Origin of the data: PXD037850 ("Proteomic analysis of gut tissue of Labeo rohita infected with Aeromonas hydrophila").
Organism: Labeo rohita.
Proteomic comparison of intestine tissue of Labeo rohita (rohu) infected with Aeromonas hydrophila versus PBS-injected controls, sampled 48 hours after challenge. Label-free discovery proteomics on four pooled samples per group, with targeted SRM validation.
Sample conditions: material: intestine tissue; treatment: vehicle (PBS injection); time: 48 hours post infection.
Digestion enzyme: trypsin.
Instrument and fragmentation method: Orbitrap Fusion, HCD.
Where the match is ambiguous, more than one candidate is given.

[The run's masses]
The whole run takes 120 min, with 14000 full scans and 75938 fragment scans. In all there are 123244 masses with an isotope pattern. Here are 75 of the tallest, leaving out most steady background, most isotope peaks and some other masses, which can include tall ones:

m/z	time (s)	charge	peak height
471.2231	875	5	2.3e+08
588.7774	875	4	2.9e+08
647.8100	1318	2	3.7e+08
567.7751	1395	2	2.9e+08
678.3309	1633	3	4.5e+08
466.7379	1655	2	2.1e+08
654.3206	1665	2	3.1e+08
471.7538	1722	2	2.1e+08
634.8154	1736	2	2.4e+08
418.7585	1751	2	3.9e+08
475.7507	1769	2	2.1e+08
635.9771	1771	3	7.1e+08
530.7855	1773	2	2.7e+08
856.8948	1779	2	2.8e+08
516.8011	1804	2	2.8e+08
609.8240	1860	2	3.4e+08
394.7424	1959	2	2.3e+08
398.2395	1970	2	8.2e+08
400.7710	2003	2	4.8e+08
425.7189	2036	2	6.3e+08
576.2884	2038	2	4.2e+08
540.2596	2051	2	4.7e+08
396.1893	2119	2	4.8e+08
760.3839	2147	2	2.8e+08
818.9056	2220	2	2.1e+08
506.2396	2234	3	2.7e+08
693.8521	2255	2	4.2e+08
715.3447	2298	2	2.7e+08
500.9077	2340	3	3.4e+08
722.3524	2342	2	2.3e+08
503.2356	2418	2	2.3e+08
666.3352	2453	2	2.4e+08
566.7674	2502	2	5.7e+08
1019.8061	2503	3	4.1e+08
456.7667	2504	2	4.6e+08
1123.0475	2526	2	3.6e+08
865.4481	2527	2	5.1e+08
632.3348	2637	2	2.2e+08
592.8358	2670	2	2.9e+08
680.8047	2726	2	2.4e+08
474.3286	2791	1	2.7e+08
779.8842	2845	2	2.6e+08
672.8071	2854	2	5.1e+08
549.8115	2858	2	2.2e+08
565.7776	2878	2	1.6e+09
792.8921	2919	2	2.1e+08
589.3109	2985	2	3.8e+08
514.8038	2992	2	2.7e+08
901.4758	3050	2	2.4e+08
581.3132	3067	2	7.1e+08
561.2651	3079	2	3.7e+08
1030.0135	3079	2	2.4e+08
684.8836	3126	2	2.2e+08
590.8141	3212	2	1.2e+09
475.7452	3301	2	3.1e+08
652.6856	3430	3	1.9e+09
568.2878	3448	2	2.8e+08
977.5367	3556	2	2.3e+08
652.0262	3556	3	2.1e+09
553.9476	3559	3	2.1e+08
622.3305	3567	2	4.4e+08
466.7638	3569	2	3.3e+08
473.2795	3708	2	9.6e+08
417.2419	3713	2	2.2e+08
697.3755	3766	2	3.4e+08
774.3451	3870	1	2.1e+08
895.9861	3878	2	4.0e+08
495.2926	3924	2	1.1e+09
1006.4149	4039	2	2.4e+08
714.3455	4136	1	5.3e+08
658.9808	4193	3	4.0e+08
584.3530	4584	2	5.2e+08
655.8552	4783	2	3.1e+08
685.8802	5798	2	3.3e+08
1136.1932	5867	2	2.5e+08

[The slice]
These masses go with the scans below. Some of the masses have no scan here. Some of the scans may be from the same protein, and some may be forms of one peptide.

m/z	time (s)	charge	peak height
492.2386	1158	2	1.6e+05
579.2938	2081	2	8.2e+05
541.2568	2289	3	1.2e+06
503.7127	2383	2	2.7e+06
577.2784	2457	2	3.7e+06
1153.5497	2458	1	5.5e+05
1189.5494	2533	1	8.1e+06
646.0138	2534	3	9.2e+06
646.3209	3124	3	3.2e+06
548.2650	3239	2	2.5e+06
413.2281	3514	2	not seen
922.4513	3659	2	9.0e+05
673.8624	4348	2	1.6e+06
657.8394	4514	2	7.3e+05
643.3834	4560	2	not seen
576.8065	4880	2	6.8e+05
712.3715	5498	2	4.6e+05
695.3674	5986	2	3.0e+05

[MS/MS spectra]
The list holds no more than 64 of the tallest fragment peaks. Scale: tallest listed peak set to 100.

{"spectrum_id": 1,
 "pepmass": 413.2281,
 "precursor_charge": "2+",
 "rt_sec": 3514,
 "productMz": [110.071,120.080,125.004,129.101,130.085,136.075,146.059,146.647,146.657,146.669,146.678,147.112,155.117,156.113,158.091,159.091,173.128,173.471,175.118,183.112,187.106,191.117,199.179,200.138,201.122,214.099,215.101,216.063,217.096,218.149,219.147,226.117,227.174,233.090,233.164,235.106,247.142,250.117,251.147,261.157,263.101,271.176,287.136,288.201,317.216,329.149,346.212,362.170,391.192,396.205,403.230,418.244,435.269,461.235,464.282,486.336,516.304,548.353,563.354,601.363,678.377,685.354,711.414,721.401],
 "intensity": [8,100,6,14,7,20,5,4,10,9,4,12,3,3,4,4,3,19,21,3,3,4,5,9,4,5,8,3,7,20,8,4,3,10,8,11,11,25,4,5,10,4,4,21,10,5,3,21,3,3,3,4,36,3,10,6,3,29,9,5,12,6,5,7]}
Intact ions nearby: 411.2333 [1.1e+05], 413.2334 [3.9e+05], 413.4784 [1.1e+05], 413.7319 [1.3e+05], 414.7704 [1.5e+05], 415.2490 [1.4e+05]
Call: FDVFVAK, probability 0.99
Protein: Cystatin-B (H4Q32_003396, A0ABQ8MQR3)
Labelled peaks:
120.080 → immonium F
129.101 → y1-H2O
130.085 → y1-NH3
147.112 → y1
200.138 → y2-H2O
201.122 → y2-NH3
218.149 → y2
235.106 → a2
263.101 → b2
317.216 → y3
346.212 → int(VFV)
362.170 → b3
461.235 → int(DVFV)
464.282 → y4
563.354 → y5
678.377 → y6

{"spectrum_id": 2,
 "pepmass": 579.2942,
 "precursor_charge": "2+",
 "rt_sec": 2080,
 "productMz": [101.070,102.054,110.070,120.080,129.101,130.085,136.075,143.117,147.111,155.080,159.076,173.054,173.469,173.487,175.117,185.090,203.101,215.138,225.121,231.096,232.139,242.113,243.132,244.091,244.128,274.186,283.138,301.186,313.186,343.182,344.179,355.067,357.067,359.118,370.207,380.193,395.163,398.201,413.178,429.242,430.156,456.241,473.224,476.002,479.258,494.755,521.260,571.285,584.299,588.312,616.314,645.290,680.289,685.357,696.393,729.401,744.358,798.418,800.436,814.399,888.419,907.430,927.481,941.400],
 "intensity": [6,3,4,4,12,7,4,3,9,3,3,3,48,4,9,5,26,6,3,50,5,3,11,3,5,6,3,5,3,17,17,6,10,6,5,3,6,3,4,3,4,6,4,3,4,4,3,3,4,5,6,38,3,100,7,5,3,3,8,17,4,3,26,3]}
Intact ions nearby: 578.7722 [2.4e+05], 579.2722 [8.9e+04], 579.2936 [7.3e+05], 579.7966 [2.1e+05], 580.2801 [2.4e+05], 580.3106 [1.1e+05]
Call: TELEPGQEVR, probability 0.99
Protein: Arpin (ROHU_026362, A0A498MAU7)
Labelled peaks:
101.070 → immonium Q
102.054 → immonium E
155.080 → int(PG)
175.117 → y1
203.101 → a2
215.138 → int(EL-CO)
225.121 → int(EL-H2O)
231.096 → b2
243.132 → int(EL)
274.186 → y2
283.138 → int(PGQ)
343.182 → y6(2+)
344.179 → b3
473.224 → b4
685.357 → y6
814.399 → y7
927.481 → y8

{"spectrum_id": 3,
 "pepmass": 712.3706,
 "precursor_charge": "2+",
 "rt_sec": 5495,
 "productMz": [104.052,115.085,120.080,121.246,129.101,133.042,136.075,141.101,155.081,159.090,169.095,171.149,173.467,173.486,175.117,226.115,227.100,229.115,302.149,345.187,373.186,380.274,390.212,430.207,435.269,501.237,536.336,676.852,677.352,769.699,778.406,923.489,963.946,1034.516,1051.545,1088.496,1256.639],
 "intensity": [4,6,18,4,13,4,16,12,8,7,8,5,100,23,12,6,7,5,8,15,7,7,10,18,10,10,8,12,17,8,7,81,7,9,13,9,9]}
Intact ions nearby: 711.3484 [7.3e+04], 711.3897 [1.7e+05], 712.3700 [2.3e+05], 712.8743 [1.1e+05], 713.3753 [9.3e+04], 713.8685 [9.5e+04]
Call: APGFQPYLDFLR, probability 0.99
Protein: Nuclear pore complex protein Nup205 (H4Q32_013682, A0ABQ8LS21)
Labelled peaks:
120.080 → immonium F
136.075 → immonium Y
141.101 → a2
155.081 → int(PG)
169.095 → b2
175.117 → y1
226.115 → b3
229.115 → int(LD)
302.149 → int(PGF)
345.187 → a4
373.186 → b4
430.207 → int(PGFQ)
435.269 → y3
501.237 → b5
676.852 → y11(2+)
677.352 → y11(2+) M+1
923.489 → y7
1034.516 → y8-NH3
1051.545 → y8

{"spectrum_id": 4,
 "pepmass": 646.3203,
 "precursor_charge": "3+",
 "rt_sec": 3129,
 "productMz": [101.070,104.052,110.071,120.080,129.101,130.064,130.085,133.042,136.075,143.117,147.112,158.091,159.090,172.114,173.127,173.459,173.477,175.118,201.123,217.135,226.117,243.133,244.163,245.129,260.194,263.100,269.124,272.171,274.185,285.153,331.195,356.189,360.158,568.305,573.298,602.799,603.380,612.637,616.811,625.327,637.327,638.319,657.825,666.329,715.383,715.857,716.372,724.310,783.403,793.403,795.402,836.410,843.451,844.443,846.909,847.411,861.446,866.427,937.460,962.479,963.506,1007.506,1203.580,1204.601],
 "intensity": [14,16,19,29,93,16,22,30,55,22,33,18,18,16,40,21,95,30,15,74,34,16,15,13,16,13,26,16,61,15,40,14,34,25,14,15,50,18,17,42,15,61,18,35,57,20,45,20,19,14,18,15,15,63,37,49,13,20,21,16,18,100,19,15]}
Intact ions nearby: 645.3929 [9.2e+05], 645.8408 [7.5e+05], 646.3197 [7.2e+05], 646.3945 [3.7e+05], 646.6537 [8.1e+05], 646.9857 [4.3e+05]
Call: MLDFVQGSSEKPQTDVR, probability 0.99
Protein: Neutral alpha-glucosidase AB (ROHU_005566, A0A498N589)
Labelled peaks:
101.070 → immonium Q
104.052 → immonium M
120.080 → immonium F
158.091 → y1-NH3
175.118 → y1
217.135 → a2
245.129 → b2
274.185 → y2
285.153 → int(VQG)
360.158 → b3
657.825 → y12-NH3(2+)
666.329 → y12(2+)
715.383 → y6
715.857 → y13(2+)
843.451 → y7
846.909 → y15(2+)
847.411 → y15(2+) M+1
1203.580 → y11

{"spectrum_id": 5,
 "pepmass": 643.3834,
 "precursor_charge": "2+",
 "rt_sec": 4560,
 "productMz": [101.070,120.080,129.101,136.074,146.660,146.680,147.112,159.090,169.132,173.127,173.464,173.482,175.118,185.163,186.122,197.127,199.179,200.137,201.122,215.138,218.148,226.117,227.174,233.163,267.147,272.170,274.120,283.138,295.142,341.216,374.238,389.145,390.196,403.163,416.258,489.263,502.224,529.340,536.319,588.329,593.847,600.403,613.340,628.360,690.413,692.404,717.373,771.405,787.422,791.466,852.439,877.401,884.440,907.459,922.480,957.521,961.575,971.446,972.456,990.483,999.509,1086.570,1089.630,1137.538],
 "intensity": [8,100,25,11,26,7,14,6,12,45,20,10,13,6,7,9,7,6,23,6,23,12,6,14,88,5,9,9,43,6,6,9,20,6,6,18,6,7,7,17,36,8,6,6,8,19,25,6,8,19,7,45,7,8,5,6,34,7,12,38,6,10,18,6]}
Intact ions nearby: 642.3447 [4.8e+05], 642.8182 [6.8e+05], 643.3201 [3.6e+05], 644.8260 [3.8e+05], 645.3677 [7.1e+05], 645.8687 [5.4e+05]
Call: VPQGLVYLGALR, probability 0.99
Protein: UPF0553 C9orf64-like protein (ROHU_037257, A0A498M4X1)
Labelled peaks:
101.070 → immonium Q
136.074 → immonium Y
169.132 → a2
175.118 → y1
197.127 → b2
416.258 → y4
529.340 → y5
593.847 → y11(2+)
692.404 → y6
791.466 → y7
961.575 → y9
1089.630 → y10
Further peaks fit a co-eluting peptide: FFLC(cam)EVVGDAK, charge 2, m/z 642.82; its peaks: y1 147.112, y2 218.148, b2 295.142, y4 390.196, y5 489.263, y6 588.329, y7 717.373, y8 877.401, y9 990.483

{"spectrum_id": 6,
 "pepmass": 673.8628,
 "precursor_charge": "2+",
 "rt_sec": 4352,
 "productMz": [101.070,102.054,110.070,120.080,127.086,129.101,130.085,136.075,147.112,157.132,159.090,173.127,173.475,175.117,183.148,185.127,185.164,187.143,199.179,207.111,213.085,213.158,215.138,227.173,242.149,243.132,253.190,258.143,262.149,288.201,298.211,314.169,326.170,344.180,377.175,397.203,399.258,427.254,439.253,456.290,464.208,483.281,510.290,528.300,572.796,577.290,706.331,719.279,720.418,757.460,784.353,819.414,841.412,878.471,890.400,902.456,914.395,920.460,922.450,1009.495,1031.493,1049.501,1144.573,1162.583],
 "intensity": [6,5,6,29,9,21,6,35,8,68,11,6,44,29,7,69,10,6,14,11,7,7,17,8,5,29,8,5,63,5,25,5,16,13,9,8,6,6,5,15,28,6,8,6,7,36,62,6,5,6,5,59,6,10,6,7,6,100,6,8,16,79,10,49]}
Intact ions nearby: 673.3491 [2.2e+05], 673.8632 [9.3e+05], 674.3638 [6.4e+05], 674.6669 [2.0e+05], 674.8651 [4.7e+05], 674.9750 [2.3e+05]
Call: ALLETLELSDSR, probability 0.99
Protein: Neutral alpha-glucosidase AB (ROHU_005566, A0A498N589)
Labelled peaks:
102.054 → immonium E
157.132 → a2
175.117 → y1
185.127 → b2
187.143 → int(TL-CO)
199.179 → int(LL-CO)
215.138 → int(TL)
227.173 → int(LL)
243.132 → int(LE)
262.149 → y2
298.211 → b3
326.170 → int(LET-H2O)
344.180 → int(LET)
377.175 → y3
399.258 → a4
427.254 → b4
464.208 → y4
510.290 → b5-H2O
528.300 → b5
572.796 → y10-H2O(2+)
577.290 → y5
706.331 → y6
819.414 → y7
902.456 → y8-H2O
920.460 → y8
1031.493 → y9-H2O
1049.501 → y9
1144.573 → y10-H2O
1162.583 → y10

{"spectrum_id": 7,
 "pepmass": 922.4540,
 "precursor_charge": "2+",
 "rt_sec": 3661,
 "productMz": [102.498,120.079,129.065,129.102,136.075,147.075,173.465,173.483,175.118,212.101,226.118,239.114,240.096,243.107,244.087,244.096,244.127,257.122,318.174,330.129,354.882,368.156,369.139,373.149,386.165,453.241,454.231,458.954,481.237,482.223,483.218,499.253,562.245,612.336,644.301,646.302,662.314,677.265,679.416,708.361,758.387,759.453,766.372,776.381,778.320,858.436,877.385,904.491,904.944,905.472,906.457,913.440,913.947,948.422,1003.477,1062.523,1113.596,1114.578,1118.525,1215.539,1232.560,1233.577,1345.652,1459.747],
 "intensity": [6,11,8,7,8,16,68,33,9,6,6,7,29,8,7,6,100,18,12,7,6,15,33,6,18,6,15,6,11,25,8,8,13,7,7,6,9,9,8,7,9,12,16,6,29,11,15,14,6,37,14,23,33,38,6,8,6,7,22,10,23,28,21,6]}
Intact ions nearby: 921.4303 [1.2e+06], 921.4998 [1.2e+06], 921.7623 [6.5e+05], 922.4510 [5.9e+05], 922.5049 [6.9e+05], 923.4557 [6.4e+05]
Call: QQEILNGIAVTDEDGNK, probability 0.99
Protein: Sidoreflexin (H4Q32_016380, A0ABQ8M6S0)
Labelled peaks:
129.102 → y1-H2O
239.114 → b2-H2O
240.096 → b2-NH3
244.127 → y2-NH3
257.122 → b2
318.174 → y3
368.156 → b3-H2O
369.139 → b3-NH3
386.165 → b3
481.237 → b4-H2O
482.223 → b4-NH3
499.253 → b4
562.245 → y5
612.336 → b5
677.265 → y6
708.361 → b6-H2O
766.372 → b7-NH3
778.320 → y7
858.436 → y16(2+)
877.385 → y8
913.440 → precursor-H2O(2+)
913.947 → precursor-NH3(2+)
948.422 → y9
1118.525 → y11
1215.539 → y12-NH3
1232.560 → y12
1345.652 → y13

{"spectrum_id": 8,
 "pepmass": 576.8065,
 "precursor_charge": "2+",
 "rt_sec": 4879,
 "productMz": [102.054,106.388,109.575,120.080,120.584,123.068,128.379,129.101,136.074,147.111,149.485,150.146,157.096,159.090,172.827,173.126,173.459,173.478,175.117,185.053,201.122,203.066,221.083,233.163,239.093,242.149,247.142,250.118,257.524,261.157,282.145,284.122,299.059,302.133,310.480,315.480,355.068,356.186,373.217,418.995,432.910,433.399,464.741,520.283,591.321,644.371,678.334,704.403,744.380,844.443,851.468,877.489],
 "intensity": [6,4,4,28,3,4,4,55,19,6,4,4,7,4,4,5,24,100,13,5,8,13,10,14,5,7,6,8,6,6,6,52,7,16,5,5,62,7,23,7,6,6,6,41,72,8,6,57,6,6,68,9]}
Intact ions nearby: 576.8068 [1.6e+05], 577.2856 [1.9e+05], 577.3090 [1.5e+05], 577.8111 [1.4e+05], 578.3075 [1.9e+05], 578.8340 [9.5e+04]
Call: DSVFLAFPTR, probability 0.99
Protein: Nuclear pore complex protein Nup205 (H4Q32_013682, A0ABQ8LS21)
Labelled peaks:
120.080 → immonium F
175.117 → y1
185.053 → b2-H2O
203.066 → b2
233.163 → int(FL-CO)
247.142 → int(VF)
261.157 → int(FL)
284.122 → b3-H2O
302.133 → b3
356.186 → y3-NH3
373.217 → y3
520.283 → y4
591.321 → y5
704.403 → y6
851.468 → y7

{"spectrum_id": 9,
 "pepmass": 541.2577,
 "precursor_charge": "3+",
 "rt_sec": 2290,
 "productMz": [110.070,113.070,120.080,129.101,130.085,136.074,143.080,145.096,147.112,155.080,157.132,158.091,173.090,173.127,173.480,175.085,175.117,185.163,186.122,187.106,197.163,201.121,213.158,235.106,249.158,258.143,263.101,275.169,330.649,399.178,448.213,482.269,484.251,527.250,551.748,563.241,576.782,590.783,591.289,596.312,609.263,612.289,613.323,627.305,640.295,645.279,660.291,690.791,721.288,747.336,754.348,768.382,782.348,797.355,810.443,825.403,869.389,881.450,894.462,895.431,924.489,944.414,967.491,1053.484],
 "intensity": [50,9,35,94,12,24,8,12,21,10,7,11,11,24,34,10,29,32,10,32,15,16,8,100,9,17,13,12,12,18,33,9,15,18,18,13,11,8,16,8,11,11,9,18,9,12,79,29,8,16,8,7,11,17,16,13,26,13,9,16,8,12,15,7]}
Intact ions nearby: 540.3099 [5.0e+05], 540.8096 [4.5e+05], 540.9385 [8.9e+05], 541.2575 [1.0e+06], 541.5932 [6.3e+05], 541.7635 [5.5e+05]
Call: KLYDSAFHPDTGDR, probability 0.99
Protein: Sidoreflexin (H4Q32_016380, A0ABQ8M6S0)
Labelled peaks:
110.070 → immonium H
120.080 → immonium F
136.074 → immonium Y
158.091 → y1-NH3
175.117 → y1
330.649 → y6(2+)
399.178 → y7(2+)
448.213 → y4
551.748 → y10(2+)
563.241 → y5
609.263 → y11(2+)
660.291 → y6
690.791 → y12(2+)
747.336 → y13(2+)
797.355 → y7
825.403 → b7
944.414 → y8

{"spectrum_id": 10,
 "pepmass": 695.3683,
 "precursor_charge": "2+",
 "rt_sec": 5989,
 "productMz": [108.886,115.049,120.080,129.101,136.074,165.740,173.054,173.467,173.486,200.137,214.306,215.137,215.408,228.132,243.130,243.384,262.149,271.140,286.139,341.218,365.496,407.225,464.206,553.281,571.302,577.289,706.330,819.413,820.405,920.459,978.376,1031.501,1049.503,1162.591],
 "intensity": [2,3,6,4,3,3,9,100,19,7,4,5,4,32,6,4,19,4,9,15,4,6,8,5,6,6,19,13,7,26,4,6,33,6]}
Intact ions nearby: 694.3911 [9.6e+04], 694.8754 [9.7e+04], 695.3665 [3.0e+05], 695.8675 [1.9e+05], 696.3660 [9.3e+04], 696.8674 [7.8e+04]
Compared with scan 6, the neutral mass is about 43.01 Da heavier. Shared peaks include that scan's y2, y4, y5, y6, y7, y8, y9 and y10. Shifted by that mass: scan 6's b2 to 228.132, b3 to 341.218, b5 to 571.302.
Call: (carb)-ALLETLELSDSR, probability 0.85
Protein: Neutral alpha-glucosidase AB (ROHU_005566, A0A498N589)
Labelled peaks:
115.049 → b1
200.137 → a2
215.137 → int(TL)
228.132 → b2
243.130 → int(LE)
262.149 → y2
341.218 → b3
464.206 → y4
571.302 → b5
577.289 → y5
706.330 → y6
819.413 → y7
920.459 → y8
1031.501 → y9-H2O
1049.503 → y9
1162.591 → y10

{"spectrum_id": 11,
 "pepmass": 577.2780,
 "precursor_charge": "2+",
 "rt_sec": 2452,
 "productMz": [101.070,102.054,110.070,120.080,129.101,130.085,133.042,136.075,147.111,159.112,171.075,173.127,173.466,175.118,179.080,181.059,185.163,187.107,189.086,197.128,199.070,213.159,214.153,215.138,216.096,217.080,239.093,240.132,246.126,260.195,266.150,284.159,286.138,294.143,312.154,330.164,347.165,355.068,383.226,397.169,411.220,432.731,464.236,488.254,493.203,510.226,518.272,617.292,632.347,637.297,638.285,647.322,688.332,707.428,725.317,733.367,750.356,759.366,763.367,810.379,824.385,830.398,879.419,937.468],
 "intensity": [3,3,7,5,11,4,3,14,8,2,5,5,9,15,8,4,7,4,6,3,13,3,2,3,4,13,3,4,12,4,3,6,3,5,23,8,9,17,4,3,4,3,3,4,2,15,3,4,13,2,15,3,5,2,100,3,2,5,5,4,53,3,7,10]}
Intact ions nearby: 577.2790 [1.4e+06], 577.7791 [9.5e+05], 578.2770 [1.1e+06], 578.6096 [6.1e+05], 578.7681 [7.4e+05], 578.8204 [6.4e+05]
Call: ESIVSQYGDR, probability 0.99
Protein: Sidoreflexin (H4Q32_016380, A0ABQ8M6S0)
Labelled peaks:
101.070 → immonium Q
102.054 → a1
136.075 → immonium Y
159.112 → int(VS-CO)
175.118 → y1
185.163 → int(IV-CO)
187.107 → int(VS)
189.086 → a2
199.070 → b2-H2O
213.159 → int(IV)
216.096 → int(SQ)
217.080 → b2
312.154 → b3-H2O
330.164 → b3
347.165 → y3
411.220 → b4-H2O
493.203 → y4-NH3
510.226 → y4
638.285 → y5
725.317 → y6
824.385 → y7
937.468 → y8

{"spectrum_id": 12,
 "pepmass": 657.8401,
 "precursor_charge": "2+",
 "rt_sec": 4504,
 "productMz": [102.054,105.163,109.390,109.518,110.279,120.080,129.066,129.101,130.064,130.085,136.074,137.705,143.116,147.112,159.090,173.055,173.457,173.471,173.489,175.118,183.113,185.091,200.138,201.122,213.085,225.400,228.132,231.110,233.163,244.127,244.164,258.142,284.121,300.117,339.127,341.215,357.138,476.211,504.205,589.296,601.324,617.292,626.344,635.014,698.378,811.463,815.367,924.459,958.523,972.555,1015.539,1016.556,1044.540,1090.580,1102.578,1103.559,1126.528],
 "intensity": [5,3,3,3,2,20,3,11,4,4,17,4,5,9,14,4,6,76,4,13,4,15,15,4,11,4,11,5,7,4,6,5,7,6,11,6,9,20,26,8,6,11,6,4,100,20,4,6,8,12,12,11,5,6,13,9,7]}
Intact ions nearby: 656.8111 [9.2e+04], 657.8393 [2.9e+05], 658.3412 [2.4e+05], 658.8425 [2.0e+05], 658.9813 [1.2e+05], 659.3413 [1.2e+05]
Call: DPSGFIPSPLER, probability 0.99
Protein: Nuclear pore complex protein Nup205 (H4Q32_013682, A0ABQ8LS21)
Labelled peaks:
102.054 → immonium E
120.080 → immonium F
175.118 → y1
185.091 → a2
213.085 → b2
300.117 → b3
339.127 → b4-H2O
357.138 → b4
476.211 → a5
504.205 → b5
589.296 → a6
601.324 → y5
617.292 → b6
698.378 → y6
811.463 → y7
958.523 → y8
1015.539 → y9
1102.578 → y10

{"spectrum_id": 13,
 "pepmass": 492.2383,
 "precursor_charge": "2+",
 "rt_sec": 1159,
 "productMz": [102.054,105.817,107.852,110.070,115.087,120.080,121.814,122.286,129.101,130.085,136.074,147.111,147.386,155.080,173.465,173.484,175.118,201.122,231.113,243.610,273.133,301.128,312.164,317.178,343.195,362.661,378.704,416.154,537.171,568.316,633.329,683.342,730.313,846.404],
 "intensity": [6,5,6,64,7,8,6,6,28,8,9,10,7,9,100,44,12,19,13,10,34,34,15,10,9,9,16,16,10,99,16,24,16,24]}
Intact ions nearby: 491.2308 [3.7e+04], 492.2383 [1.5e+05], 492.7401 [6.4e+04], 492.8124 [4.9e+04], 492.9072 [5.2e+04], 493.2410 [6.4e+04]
Call: HYDPAAPGR, probability 0.99
Protein: NADH-quinone oxidoreductase subunit H (H4Q32_004029, A0ABQ8MXH4)
Labelled peaks:
110.070 → immonium H
136.074 → immonium Y
155.080 → int(PG)
175.118 → y1
273.133 → a2
301.128 → b2
312.164 → y3-NH3
416.154 → b3
568.316 → y6
683.342 → y7
846.404 → y8

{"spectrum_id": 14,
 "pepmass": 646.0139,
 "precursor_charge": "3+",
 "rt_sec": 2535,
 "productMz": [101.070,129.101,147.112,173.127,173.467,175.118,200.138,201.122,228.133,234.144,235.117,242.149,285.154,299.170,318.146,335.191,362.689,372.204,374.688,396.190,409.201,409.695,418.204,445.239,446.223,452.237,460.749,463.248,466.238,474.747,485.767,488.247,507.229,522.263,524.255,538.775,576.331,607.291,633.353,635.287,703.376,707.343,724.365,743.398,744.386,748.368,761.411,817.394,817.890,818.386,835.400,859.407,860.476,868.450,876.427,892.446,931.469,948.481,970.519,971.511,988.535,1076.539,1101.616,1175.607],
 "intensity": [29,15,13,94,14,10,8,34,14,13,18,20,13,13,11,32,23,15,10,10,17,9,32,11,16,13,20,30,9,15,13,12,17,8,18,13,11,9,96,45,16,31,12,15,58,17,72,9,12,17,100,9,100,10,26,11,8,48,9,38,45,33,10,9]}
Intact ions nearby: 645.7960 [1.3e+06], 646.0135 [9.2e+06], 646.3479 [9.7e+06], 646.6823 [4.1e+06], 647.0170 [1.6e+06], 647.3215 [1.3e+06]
Call: SLPHSGQQLQVQGIQTSK, probability 0.99
Protein: Cystatin-B (H4Q32_003396, A0ABQ8MQR3)
Labelled peaks:
101.070 → immonium Q
129.101 → y1-H2O
147.112 → y1
173.127 → a2
200.138 → int(QV-CO)
201.122 → b2
228.133 → int(QV)
234.144 → y2
235.117 → int(PH)
242.149 → int(QL)
285.154 → int(VQG)
299.170 → int(QGI)
335.191 → y3
372.204 → y7-H2O(2+)
409.201 → b8-H2O(2+)
418.204 → b8(2+)
445.239 → y4-H2O
446.223 → y4-NH3
463.248 → y4
474.747 → b9(2+)
485.767 → y9-H2O(2+)
507.229 → int(PHSGQ)
522.263 → b5
538.775 → b10(2+)
576.331 → y5
633.353 → y6
635.287 → int(PHSGQQ)
707.343 → b7
743.398 → y7-H2O
744.386 → y7-NH3
761.411 → y7
817.394 → b8-H2O
835.400 → b8
860.476 → y8
868.450 → y16(2+)
948.481 → b9
970.519 → y9-H2O
971.511 → y9-NH3
988.535 → y9
1076.539 → b10
1101.616 → y10
1175.607 → b11

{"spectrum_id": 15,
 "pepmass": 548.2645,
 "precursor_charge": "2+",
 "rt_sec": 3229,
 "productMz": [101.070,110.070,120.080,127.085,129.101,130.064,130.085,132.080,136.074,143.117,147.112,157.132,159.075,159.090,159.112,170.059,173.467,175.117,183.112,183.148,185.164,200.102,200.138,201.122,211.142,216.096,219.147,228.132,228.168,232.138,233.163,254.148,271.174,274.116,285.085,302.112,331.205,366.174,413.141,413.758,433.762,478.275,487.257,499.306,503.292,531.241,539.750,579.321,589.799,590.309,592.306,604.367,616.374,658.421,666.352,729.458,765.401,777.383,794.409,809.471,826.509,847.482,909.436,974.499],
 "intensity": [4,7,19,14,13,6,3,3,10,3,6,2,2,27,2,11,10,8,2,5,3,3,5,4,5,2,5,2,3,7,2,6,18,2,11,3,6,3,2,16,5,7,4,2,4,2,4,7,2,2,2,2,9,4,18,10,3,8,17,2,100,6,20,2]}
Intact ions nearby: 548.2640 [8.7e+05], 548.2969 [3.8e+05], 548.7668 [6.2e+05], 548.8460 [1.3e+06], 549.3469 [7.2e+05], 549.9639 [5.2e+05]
Call: WDQSTFVGR, probability 0.99
Protein: Sidoreflexin (H4Q32_016380, A0ABQ8M6S0)
Labelled peaks:
101.070 → immonium Q
120.080 → immonium F
159.090 → immonium W
175.117 → y1
232.138 → y2
274.116 → a2
302.112 → b2
331.205 → y3
413.141 → b3-NH3
478.275 → y4
539.750 → precursor-NH3(2+)
579.321 → y5
666.352 → y6
777.383 → y7-NH3
794.409 → y7
909.436 → y8

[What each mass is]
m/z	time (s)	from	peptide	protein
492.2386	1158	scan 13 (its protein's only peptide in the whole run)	HYDPAAPGR	NADH-quinone oxidoreductase subunit H (A0ABQ8MXH4) (rests on one peptide)
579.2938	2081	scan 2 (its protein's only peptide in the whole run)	TELEPGQEVR	Arpin (A0A498MAU7) (rests on one peptide)
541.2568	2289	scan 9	KLYDSAFHPDTGDR	Sidoreflexin (A0ABQ8M6S0)
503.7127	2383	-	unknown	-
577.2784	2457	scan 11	ESIVSQYGDR	Sidoreflexin (A0ABQ8M6S0)
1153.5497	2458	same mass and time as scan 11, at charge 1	ESIVSQYGDR	Sidoreflexin (A0ABQ8M6S0)
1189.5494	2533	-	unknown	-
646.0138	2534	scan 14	SLPHSGQQLQVQGIQTSK	Cystatin-B (A0ABQ8MQR3)
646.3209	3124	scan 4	MLDFVQGSSEKPQTDVR	Neutral alpha-glucosidase AB (A0A498N589)
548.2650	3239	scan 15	WDQSTFVGR	Sidoreflexin (A0ABQ8M6S0)
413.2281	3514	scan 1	FDVFVAK	Cystatin-B (A0ABQ8MQR3)
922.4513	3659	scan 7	QQEILNGIAVTDEDGNK	Sidoreflexin (A0ABQ8M6S0)
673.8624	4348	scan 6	ALLETLELSDSR	Neutral alpha-glucosidase AB (A0A498N589)
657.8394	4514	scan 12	DPSGFIPSPLER	Nuclear pore complex protein Nup205 (A0ABQ8LS21)
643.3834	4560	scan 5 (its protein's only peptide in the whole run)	VPQGLVYLGALR	UPF0553 C9orf64-like protein (A0A498M4X1) (rests on one peptide)
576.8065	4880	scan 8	DSVFLAFPTR	Nuclear pore complex protein Nup205 (A0ABQ8LS21)
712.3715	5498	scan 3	APGFQPYLDFLR	Nuclear pore complex protein Nup205 (A0ABQ8LS21)
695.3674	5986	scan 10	(carb)-ALLETLELSDSR	Neutral alpha-glucosidase AB (A0A498N589)

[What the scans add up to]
- Scans 1 and 14: 2 peptides of Cystatin-B (H4Q32_003396, A0ABQ8MQR3). These scans cover residues 37-43 and 74-91 of its 100 residues.
- Scans 3, 8 and 12: 3 peptides of Nuclear pore complex protein Nup205 (H4Q32_013682, A0ABQ8LS21). These scans cover residues 730-751 and 1583-1594 of its 1970 residues.
- Scans 4, 6 and 10: 2 peptides of Neutral alpha-glucosidase AB (ROHU_005566, A0A498N589). These scans cover residues 962-973 and 1239-1255 of its 2499 residues.
- Scans 7, 9, 11 and 15: 4 peptides of Sidoreflexin (H4Q32_016380, A0ABQ8M6S0). These scans cover residues 14-22, 71-84, 196-212 and 302-311 of its 321 residues.